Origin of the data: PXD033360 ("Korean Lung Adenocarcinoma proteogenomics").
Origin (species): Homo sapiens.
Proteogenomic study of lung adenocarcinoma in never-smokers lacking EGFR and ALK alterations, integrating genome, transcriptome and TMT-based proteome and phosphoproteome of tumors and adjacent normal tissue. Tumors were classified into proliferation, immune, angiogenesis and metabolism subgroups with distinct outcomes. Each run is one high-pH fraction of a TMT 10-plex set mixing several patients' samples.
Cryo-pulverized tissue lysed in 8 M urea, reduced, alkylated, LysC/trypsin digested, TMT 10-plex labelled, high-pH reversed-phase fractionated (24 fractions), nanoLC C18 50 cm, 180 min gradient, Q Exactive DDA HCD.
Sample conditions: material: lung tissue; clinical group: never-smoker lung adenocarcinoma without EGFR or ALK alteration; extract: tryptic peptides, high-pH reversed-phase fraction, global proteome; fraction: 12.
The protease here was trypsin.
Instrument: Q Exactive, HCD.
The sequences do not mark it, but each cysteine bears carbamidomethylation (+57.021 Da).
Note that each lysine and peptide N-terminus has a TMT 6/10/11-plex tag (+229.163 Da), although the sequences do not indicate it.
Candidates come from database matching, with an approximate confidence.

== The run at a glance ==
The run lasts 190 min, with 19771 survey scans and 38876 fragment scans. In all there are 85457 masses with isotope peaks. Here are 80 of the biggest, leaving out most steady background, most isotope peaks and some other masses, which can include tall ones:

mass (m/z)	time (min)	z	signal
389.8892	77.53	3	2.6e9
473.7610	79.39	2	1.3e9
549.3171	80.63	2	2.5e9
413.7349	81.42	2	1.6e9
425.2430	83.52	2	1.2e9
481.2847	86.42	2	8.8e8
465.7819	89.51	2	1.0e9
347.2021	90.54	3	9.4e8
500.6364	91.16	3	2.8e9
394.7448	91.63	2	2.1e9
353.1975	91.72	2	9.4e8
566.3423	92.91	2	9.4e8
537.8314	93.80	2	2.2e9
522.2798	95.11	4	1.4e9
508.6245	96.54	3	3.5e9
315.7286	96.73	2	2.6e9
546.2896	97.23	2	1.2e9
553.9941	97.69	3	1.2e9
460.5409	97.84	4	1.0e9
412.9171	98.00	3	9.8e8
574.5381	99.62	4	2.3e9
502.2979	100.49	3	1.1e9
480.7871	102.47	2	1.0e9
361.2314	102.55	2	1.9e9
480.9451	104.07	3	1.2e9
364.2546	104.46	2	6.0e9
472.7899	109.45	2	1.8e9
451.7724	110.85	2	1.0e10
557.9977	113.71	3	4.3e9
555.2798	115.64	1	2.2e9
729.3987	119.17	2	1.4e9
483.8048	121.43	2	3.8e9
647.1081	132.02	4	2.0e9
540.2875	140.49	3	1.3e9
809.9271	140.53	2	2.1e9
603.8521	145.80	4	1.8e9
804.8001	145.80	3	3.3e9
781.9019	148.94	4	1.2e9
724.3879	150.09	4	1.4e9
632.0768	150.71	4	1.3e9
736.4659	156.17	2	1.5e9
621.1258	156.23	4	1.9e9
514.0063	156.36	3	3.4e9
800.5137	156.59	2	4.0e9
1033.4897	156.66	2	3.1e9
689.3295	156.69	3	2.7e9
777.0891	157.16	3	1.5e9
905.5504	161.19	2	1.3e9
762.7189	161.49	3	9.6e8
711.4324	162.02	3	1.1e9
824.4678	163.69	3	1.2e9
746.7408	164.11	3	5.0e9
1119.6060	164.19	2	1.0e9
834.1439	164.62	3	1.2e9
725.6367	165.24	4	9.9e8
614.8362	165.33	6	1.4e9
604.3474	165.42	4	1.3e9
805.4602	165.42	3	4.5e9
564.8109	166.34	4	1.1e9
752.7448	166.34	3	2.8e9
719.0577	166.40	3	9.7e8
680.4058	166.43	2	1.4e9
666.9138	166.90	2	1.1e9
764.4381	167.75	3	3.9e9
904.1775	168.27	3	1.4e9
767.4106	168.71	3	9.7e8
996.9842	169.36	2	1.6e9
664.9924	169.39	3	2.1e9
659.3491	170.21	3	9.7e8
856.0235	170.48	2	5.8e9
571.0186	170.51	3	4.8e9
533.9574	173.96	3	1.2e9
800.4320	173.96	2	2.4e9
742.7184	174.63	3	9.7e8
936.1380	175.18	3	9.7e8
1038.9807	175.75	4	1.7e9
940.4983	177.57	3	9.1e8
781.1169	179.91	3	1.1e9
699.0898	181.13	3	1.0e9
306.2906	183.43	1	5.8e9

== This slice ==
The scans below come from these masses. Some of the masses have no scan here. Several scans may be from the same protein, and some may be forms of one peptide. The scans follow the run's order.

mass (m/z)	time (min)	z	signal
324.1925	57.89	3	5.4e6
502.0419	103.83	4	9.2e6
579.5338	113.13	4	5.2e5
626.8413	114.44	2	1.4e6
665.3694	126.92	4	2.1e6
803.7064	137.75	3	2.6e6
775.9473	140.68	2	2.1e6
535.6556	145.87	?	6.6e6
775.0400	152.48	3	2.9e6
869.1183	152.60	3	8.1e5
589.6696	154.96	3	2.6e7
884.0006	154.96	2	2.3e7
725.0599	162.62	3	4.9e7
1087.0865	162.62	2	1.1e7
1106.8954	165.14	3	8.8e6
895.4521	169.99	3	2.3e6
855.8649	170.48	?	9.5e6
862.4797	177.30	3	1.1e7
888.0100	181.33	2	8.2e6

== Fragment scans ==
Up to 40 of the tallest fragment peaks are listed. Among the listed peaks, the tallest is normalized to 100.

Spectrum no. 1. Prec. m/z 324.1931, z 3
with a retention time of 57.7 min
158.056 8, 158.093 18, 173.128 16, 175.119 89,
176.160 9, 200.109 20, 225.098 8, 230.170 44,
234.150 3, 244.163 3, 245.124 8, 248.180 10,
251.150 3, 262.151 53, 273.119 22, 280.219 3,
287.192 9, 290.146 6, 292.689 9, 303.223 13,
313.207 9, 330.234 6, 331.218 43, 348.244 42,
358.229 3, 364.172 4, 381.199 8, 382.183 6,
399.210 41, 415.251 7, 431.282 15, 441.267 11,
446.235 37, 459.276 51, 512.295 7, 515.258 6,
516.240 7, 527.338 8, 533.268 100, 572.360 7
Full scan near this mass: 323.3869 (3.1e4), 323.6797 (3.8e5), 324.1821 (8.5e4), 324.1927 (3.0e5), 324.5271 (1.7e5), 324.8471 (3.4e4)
Leading candidate: TGALHSR
ID confidence: fairly high
Matched peaks: 158.093 (y1-NH3); 175.119 (y1); 200.109 (y3²⁺); 225.098 (HS internal); 230.170 (whole tag); 245.124 (y2-NH3); 251.150 (LH internal); 262.151 (y2); 303.223 (a1); 331.218 (b1); 381.199 (y3-H2O); 382.183 (y3-NH3); 399.210 (y3); 431.282 (a3); 441.267 (b3-H2O); 459.276 (b3); 512.295 (y4); 572.360 (b4)

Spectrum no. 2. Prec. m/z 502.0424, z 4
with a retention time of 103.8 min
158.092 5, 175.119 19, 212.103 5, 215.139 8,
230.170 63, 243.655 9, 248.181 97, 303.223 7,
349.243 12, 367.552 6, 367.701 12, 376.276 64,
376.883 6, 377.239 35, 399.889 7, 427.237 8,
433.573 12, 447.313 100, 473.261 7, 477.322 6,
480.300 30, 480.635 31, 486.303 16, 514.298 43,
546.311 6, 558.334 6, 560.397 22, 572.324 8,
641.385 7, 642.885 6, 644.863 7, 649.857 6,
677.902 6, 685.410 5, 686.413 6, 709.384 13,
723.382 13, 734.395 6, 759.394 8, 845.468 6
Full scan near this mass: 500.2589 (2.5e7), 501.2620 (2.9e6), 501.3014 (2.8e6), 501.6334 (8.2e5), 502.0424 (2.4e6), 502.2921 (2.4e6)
Leading candidate: unassigned

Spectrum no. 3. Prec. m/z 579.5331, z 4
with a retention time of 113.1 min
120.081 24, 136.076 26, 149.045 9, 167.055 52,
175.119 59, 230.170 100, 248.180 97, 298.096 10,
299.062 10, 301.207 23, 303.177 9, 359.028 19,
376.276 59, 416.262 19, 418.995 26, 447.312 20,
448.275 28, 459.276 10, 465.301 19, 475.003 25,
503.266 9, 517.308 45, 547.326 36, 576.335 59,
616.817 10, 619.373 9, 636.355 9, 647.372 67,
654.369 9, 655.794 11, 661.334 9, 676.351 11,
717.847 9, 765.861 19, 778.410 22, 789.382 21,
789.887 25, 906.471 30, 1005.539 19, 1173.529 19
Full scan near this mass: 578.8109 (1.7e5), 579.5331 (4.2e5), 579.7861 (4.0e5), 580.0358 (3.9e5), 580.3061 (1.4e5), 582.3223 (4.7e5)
Leading candidate: AFQAMQVHCNNMHTLGAR
ID confidence: high
Matched peaks: 120.081 (F immonium); 175.119 (y1); 230.170 (whole tag); 298.096 (HC internal); 301.207 (b1); 303.177 (y3); 416.262 (y4); 448.275 (b2); 517.308 (y5); 576.335 (b3); 619.373 (a4); 636.355 (y6-H2O); 647.372 (b4); 654.369 (y6); 655.794 (y11²⁺); 765.861 (b11²⁺); 778.410 (b5); 906.471 (b6); 1005.539 (b7); 1173.529 (y10)

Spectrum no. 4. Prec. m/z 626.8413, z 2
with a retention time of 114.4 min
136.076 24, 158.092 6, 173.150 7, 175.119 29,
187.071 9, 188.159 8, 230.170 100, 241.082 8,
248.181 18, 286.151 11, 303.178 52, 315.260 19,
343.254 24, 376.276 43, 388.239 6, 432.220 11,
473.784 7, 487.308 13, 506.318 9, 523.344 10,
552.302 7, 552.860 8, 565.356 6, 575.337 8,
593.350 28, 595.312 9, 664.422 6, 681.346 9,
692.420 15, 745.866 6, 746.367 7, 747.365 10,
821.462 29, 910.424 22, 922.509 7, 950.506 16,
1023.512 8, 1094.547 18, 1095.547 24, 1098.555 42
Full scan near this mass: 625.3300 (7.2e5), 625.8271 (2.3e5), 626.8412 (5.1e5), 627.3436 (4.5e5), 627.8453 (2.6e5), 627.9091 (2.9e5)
Leading candidate: LYSVEEQR
ID confidence: high
Matched peaks: 136.076 (Y immonium); 158.092 (y1-NH3); 175.119 (y1); 230.170 (whole tag); 286.151 (y2-NH3); 303.178 (y2); 315.260 (a1); 343.254 (b1); 432.220 (y3); 506.318 (b2); 565.356 (a3); 575.337 (b3-H2O); 593.350 (b3); 664.422 (a4); 692.420 (b4); 747.365 (y6); 821.462 (b5); 910.424 (y7); 922.509 (a6); 950.506 (b6)

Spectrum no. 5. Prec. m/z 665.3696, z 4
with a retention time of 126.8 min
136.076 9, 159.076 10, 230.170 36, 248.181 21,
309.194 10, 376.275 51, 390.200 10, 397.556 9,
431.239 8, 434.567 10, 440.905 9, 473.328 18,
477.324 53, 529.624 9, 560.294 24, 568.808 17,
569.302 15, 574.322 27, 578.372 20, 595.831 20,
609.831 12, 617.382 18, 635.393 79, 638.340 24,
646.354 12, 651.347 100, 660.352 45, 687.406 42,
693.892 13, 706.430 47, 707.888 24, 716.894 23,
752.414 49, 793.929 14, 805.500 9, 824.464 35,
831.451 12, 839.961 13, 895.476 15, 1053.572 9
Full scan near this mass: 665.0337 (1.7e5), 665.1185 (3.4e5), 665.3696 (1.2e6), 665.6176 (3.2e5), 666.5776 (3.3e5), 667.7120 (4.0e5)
Leading candidate: CLAIHPDM[Oxidation]VTIATGQVAGTTK
ID confidence: medium
Alternatives: CLAIHP[Oxidation]DMVTIATGQVAGTTK, very low
Too few site-determining ions to place the modification firmly.
Matched peaks, taking the likeliest candidate: 159.076 (TG internal); 230.170 (whole tag); 309.194 (y4-H2O²⁺); 376.275 (y1); 390.200 (b1); 477.324 (y2); 574.322 (b3); 578.372 (y3); 617.382 (y4-H2O); 635.393 (y4); 687.406 (b4); 706.430 (y5); 805.500 (y6); 824.464 (b5)

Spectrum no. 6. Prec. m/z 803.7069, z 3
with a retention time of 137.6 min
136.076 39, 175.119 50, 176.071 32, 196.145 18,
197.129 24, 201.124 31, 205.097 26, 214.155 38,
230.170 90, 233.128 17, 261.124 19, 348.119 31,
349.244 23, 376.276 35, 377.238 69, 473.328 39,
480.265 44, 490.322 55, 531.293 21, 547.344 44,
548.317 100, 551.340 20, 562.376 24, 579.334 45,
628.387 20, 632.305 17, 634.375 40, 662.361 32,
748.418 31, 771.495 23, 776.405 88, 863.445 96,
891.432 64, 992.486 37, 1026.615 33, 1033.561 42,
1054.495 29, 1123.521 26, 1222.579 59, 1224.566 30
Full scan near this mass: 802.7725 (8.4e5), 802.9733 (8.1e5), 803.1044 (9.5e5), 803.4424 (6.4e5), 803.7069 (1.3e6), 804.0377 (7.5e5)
Leading candidate: FLGSNDEEM[Oxidation]SYDNNPYIR
ID confidence: fairly high
Matched peaks: 136.076 (Y immonium); 175.119 (y1); 230.170 (whole tag); 233.128 (PY-CO internal); 261.124 (PY internal); 349.244 (a1); 377.238 (b1); 490.322 (b2); 531.293 (y4-NH3); 547.344 (b3); 548.317 (y4); 634.375 (b4); 662.361 (y5); 748.418 (b5); 776.405 (y6); 863.445 (b6); 891.432 (y7); 992.486 (b7); 1054.495 (y8); 1123.521 (y9-H2O); 1224.566 (y10-CH4SO)

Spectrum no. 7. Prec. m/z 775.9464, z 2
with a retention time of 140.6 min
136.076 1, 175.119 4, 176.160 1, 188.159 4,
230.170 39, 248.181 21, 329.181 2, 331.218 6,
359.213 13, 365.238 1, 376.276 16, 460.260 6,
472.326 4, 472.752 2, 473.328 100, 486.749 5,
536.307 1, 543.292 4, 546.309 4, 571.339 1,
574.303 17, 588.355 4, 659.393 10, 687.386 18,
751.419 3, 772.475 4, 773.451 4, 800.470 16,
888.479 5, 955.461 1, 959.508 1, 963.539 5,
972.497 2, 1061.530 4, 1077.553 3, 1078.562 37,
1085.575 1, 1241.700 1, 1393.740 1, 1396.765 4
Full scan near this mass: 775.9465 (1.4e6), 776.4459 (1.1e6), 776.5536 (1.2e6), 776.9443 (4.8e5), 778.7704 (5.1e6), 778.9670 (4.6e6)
Leading candidate: ETNLLYDPK
ID confidence: high
Matched peaks: 136.076 (Y immonium); 230.170 (whole tag); 329.181 (TNL internal); 331.218 (a1); 359.213 (b1); 376.276 (y1); 460.260 (b2); 473.328 (y2); 574.303 (b3); 588.355 (y3); 659.393 (a4); 687.386 (b4); 751.419 (y4); 772.475 (a5); 800.470 (b5); 963.539 (b6); 1061.530 (b7-NH3); 1078.562 (b7)

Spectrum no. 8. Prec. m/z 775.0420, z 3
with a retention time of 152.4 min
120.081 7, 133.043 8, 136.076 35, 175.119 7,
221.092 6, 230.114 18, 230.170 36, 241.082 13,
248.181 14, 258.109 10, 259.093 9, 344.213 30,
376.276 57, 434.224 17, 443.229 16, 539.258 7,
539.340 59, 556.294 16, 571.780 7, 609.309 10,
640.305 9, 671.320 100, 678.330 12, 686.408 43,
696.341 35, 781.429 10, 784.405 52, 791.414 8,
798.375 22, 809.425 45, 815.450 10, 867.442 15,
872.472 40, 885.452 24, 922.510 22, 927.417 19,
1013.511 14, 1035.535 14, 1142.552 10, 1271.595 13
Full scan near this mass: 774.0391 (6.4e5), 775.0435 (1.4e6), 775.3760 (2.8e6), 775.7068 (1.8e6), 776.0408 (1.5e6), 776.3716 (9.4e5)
Leading candidate: YSESLLCSNLESATYSNR
ID confidence: high
Matched peaks: 133.043 (C(cam) immonium); 136.076 (Y immonium); 175.119 (y1); 230.170 (whole tag); 539.258 (y4); 609.309 (b3); 640.305 (y5); 678.330 (b4-H2O); 696.341 (b4); 781.429 (a5); 791.414 (b5-H2O); 798.375 (y7); 809.425 (b5); 922.510 (b6); 927.417 (y8)

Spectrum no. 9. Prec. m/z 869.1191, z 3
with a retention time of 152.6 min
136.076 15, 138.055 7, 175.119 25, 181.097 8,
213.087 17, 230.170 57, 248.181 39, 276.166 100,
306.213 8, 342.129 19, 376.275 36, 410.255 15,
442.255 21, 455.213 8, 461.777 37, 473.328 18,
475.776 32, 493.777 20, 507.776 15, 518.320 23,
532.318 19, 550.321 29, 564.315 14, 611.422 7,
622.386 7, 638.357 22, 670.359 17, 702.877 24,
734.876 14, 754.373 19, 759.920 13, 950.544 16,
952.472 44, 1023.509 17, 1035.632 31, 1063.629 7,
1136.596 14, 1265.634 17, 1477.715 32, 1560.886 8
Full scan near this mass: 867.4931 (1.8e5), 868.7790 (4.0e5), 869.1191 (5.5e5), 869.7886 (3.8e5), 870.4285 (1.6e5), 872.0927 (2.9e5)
Leading candidate: GRPVPM[Oxidation]MIPDELAPTYSLDTR with an M+1 precursor
ID confidence: fairly high
Alternatives: GRPVPMM[Oxidation]IPDELAPTYSLDTR with an M+1 precursor, very low; GRPVP[Oxidation]MMIPDELAPTYSLDTR with an M+1 precursor, very low
Too few site-determining ions to place the modification firmly.
Matched peaks, taking the likeliest candidate: 136.076 (Y immonium); 175.119 (y1); 213.087 (PD internal); 230.170 (whole tag); 276.166 (y2); 342.129 (PDE internal); 442.255 (b6²⁺); 455.213 (IPDE internal); 507.776 (b7²⁺); 564.315 (b8²⁺); 622.386 (b4-NH3); 670.359 (b10²⁺); 734.876 (b11²⁺); 754.373 (y6); 950.544 (b7-CH4SO); 952.472 (y8); 1023.509 (y9); 1063.629 (b8-CH4SO); 1136.596 (y10); 1265.634 (y11); 1477.715 (y13)

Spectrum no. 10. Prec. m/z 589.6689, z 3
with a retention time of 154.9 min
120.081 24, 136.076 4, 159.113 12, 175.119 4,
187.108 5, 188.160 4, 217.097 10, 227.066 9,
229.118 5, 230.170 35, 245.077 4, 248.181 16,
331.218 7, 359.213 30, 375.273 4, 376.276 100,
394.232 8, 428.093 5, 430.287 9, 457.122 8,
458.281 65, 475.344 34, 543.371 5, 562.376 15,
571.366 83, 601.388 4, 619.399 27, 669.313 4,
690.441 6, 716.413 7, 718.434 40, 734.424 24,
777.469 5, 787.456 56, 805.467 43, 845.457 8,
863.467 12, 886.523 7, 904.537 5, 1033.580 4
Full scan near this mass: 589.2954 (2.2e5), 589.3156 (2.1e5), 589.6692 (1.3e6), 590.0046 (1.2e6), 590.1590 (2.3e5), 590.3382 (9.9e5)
Leading candidate: EVIFSVEDGSVK
ID confidence: high
Matched peaks: 120.081 (F immonium); 159.113 (SV-CO internal); 187.108 (SV internal); 227.066 (ED-H2O internal); 229.118 (VE internal); 230.170 (whole tag); 245.077 (ED internal); 331.218 (a1); 359.213 (b1); 376.276 (y1); 430.287 (a2); 458.281 (b2); 475.344 (y2); 543.371 (a3); 562.376 (y3); 571.366 (b3); 601.388 (y4-H2O); 619.399 (y4); 690.441 (a4); 716.413 (y5-H2O); 718.434 (b4); 734.424 (y5); 777.469 (a5); 787.456 (b5-H2O); 805.467 (b5); 845.457 (y6-H2O); 863.467 (y6); 886.523 (b6-H2O); 904.537 (b6); 1033.580 (b7)

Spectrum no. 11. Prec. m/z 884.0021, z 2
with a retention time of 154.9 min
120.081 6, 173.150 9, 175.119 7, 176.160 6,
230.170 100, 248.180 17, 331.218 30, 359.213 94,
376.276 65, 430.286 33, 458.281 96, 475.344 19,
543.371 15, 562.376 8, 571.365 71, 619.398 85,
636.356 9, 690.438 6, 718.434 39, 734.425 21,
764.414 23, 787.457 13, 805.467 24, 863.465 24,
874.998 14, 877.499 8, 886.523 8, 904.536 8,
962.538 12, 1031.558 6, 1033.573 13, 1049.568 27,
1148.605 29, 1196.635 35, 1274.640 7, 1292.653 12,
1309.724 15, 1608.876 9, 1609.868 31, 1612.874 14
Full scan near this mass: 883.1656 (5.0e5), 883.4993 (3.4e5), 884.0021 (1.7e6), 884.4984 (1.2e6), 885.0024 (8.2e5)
Same neutral mass as scan 10, in a different charge state and at about the same time. The peaks in common include that scan's b6, b7, y1, y2, y3, y4, y5 and y6.
Leading candidate: EVIFSVEDGSVK
ID confidence: high
Matched peaks: 120.081 (F immonium); 230.170 (whole tag); 331.218 (a1); 359.213 (b1); 376.276 (y1); 430.286 (a2); 458.281 (b2); 475.344 (y2); 543.371 (a3); 562.376 (y3); 571.365 (b3); 619.398 (y4); 690.438 (a4); 718.434 (b4); 734.425 (y5); 787.457 (b5-H2O); 805.467 (b5); 863.465 (y6); 874.998 (p-H2O²⁺); 886.523 (b6-H2O); 904.536 (b6); 962.538 (y7); 1031.558 (y8-H2O); 1033.573 (b7); 1049.568 (y8); 1148.605 (b8); 1196.635 (y9); 1274.640 (b10-H2O); 1292.653 (b10); 1309.724 (y10)

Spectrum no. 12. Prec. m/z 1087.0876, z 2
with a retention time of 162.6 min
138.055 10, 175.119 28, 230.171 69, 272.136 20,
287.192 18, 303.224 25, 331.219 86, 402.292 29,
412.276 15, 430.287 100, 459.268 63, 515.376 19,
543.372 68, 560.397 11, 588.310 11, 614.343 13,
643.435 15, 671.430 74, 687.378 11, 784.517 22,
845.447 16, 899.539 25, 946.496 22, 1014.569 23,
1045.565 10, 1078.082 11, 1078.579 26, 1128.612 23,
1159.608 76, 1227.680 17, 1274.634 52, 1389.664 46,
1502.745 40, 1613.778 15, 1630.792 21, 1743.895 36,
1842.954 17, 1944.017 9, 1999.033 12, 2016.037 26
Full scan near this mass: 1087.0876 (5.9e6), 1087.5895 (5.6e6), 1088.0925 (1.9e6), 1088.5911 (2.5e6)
Leading candidate: TVLQIDDNVTSAVEGINR
ID confidence: high
Matched peaks: 175.119 (y1); 230.171 (whole tag); 272.136 (y2-NH3); 303.224 (a1); 331.219 (b1); 402.292 (a2); 412.276 (b2-H2O); 430.287 (b2); 459.268 (y4); 515.376 (a3); 543.372 (b3); 588.310 (y5); 643.435 (a4); 671.430 (b4); 687.378 (y6); 784.517 (b5); 845.447 (y8); 899.539 (b6); 946.496 (y9); 1014.569 (b7); 1045.565 (y10); 1078.082 (p-H2O²⁺); 1078.579 (p-NH3²⁺); 1128.612 (b8); 1159.608 (y11); 1227.680 (b9); 1274.634 (y12); 1389.664 (y13); 1502.745 (y14); 1613.778 (y15-NH3); 1630.792 (y15); 1743.895 (y16); 1842.954 (y17)

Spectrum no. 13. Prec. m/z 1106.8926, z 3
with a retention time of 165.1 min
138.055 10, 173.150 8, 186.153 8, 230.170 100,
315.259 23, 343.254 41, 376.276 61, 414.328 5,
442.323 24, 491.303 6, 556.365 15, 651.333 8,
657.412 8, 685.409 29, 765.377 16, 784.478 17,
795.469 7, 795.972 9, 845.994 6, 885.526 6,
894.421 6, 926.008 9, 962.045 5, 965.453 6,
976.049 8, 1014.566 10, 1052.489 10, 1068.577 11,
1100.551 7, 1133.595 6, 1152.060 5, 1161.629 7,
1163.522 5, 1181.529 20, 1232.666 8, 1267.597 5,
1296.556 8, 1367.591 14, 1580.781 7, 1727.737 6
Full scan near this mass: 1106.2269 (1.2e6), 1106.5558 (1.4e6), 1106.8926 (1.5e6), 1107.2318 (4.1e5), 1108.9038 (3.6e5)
Leading candidate: LVNEVTEFAKTCVADESAENCDK with an M+2 precursor
ID confidence: high
Matched peaks: 230.170 (whole tag); 315.259 (a1); 343.254 (b1); 376.276 (y1); 414.328 (a2); 442.323 (b2); 491.303 (y2); 556.365 (b3); 651.333 (y3); 657.412 (a4); 685.409 (b4); 765.377 (y4); 784.478 (b5); 795.469 (b10²⁺); 795.972 (b10²⁺ 13C); 845.994 (b11²⁺); 885.526 (b6); 894.421 (y5); 926.008 (b12²⁺); 965.453 (y6); 1014.566 (b7); 1052.489 (y7); 1068.577 (b15²⁺); 1100.551 (p-NH3³⁺); 1152.060 (y16²⁺); 1161.629 (b8); 1163.522 (y8-H2O); 1181.529 (y8); 1232.666 (b9); 1296.556 (y9); 1367.591 (y10); 1727.737 (y13)

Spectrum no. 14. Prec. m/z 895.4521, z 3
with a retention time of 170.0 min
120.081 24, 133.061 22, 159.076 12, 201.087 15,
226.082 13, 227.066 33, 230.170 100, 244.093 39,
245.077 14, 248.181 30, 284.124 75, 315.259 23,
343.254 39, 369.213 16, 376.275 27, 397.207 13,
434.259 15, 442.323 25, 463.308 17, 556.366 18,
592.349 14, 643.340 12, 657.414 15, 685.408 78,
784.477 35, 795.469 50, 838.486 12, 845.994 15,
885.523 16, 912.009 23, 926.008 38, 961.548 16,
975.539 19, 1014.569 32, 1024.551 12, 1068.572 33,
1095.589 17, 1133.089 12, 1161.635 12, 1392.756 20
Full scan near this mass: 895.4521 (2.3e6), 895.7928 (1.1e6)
Leading candidate: LVNEVTEFAKTCVADESAEN
ID confidence: high
Matched peaks: 120.081 (F immonium); 133.061 (y1); 159.076 (SA internal); 201.087 (AE internal); 230.170 (whole tag); 244.093 (y2-H2O); 245.077 (y2-NH3); 315.259 (a1); 343.254 (b1); 442.323 (b2); 556.366 (b3); 657.414 (a4); 685.408 (b4); 784.477 (b5); 795.469 (b10²⁺); 845.994 (b11²⁺); 885.523 (b6); 926.008 (b12²⁺); 975.539 (b13²⁺); 1014.569 (b7); 1068.572 (b15²⁺); 1133.089 (b16²⁺); 1161.635 (b8)

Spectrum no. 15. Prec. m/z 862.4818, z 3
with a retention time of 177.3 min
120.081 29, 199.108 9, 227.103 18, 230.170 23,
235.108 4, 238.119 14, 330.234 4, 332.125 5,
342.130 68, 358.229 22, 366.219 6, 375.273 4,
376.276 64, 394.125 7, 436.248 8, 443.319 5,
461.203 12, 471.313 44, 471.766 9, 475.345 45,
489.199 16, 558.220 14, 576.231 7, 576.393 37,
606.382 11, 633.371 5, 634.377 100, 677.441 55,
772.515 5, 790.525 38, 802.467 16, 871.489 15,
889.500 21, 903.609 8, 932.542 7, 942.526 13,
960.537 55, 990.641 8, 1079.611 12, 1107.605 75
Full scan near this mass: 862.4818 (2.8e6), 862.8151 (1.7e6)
Leading candidate: QLYPASAFPEDFSILTTVK
ID confidence: high
Matched peaks: 120.081 (F immonium); 199.108 (PE-CO internal); 227.103 (PE internal); 230.170 (whole tag); 235.108 (FS internal); 330.234 (a1); 342.130 (PED internal); 358.229 (b1); 376.276 (y1); 443.319 (a2); 471.313 (b2); 475.345 (y2); 489.199 (FPED internal); 576.231 (PEDFS internal); 576.393 (y3); 606.382 (a3); 634.377 (b3); 677.441 (y4); 772.515 (y5-H2O); 790.525 (y5); 802.467 (b5); 871.489 (b6-H2O); 889.500 (b6); 903.609 (y6); 932.542 (a7); 942.526 (b7-H2O); 960.537 (b7); 990.641 (y7); 1079.611 (a8); 1107.605 (b8)

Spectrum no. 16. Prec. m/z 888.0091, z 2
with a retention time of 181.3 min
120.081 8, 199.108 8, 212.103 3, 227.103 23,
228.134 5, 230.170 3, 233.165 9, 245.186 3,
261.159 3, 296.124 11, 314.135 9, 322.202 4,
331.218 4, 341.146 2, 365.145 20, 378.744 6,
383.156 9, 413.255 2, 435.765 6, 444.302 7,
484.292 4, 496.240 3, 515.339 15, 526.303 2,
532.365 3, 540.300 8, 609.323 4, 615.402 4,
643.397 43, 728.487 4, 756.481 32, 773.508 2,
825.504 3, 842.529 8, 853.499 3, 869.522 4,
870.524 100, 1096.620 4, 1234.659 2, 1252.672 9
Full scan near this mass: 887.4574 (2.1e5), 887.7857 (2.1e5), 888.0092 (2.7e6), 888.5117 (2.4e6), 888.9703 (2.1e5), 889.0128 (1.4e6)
Leading candidate: TLAQLNPESSLFII
ID confidence: high
Matched peaks: 120.081 (F immonium); 199.108 (PE-CO internal); 212.103 (NP internal); 227.103 (PE internal); 228.134 (LN internal); 230.170 (whole tag); 233.165 (LF-CO internal); 245.186 (y2); 261.159 (LF internal); 296.124 (PES-H2O internal); 314.135 (PES internal); 331.218 (b1); 341.146 (NPE internal); 444.302 (b2); 515.339 (b3); 615.402 (a4); 643.397 (b4); 728.487 (a5); 756.481 (b5); 842.529 (a6); 853.499 (b6-NH3); 870.524 (b6); 1096.620 (b8); 1252.672 (b10-H2O)

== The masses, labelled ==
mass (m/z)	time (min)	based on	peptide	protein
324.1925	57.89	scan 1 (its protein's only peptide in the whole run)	TGALHSR	FOXL2 (rests on one peptide)
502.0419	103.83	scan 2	not assigned	-
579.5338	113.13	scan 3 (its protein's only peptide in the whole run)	AFQAMQVHCNNMHTLGAR	DDR1 (rests on one peptide)
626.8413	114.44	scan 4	LYSVEEQR	EML2
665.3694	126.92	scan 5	CLAIHPDM[Oxidation]VTIATGQVAGTTK (site uncertain)	EML2
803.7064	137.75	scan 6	FLGSNDEEM[Oxidation]SYDNNPYIR	COL5A1
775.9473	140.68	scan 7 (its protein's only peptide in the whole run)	ETNLLYDPK	ENPEP (rests on one peptide)
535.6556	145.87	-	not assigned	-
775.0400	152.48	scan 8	YSESLLCSNLESATYSNR	TOMM34
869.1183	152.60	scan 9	GRPVPM[Oxidation]MIPDELAPTYSLDTR with an M+1 precursor (site uncertain)	EML2
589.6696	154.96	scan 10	EVIFSVEDGSVK	EML2
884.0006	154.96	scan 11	EVIFSVEDGSVK	EML2
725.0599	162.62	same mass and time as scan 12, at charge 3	TVLQIDDNVTSAVEGINR	TOMM34
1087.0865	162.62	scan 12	TVLQIDDNVTSAVEGINR	TOMM34
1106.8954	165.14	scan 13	LVNEVTEFAKTCVADESAENCDK with an M+2 precursor	ALB
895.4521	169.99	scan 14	LVNEVTEFAKTCVADESAEN	ALB
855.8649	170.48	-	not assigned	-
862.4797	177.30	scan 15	QLYPASAFPEDFSILTTVK	COL5A1
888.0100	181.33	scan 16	TLAQLNPESSLFII	GPI

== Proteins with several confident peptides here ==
- Scans 4, 5, 9, 10 and 11: 4 peptides of Echinoderm microtubule-associated protein-like 2 (EML2, O95834). These scans cover residues 11-22, 27-47, 90-97 and 110-130 of its 649 residues.
- Scans 6 and 15: 2 peptides of Collagen alpha-1(V) chain (COL5A1, P20908). These scans cover residues 89-107 and 1766-1783 of its 1838 residues.
- Scans 8 and 12: 2 peptides of Mitochondrial import receptor subunit TOM34 (TOMM34, Q15785). These scans cover residues 110-127 and 216-233 of its 309 residues.
- Scans 13 and 14: 2 peptides of Albumin (ALB, P02768). These scans cover residues 66-88 of its 609 residues.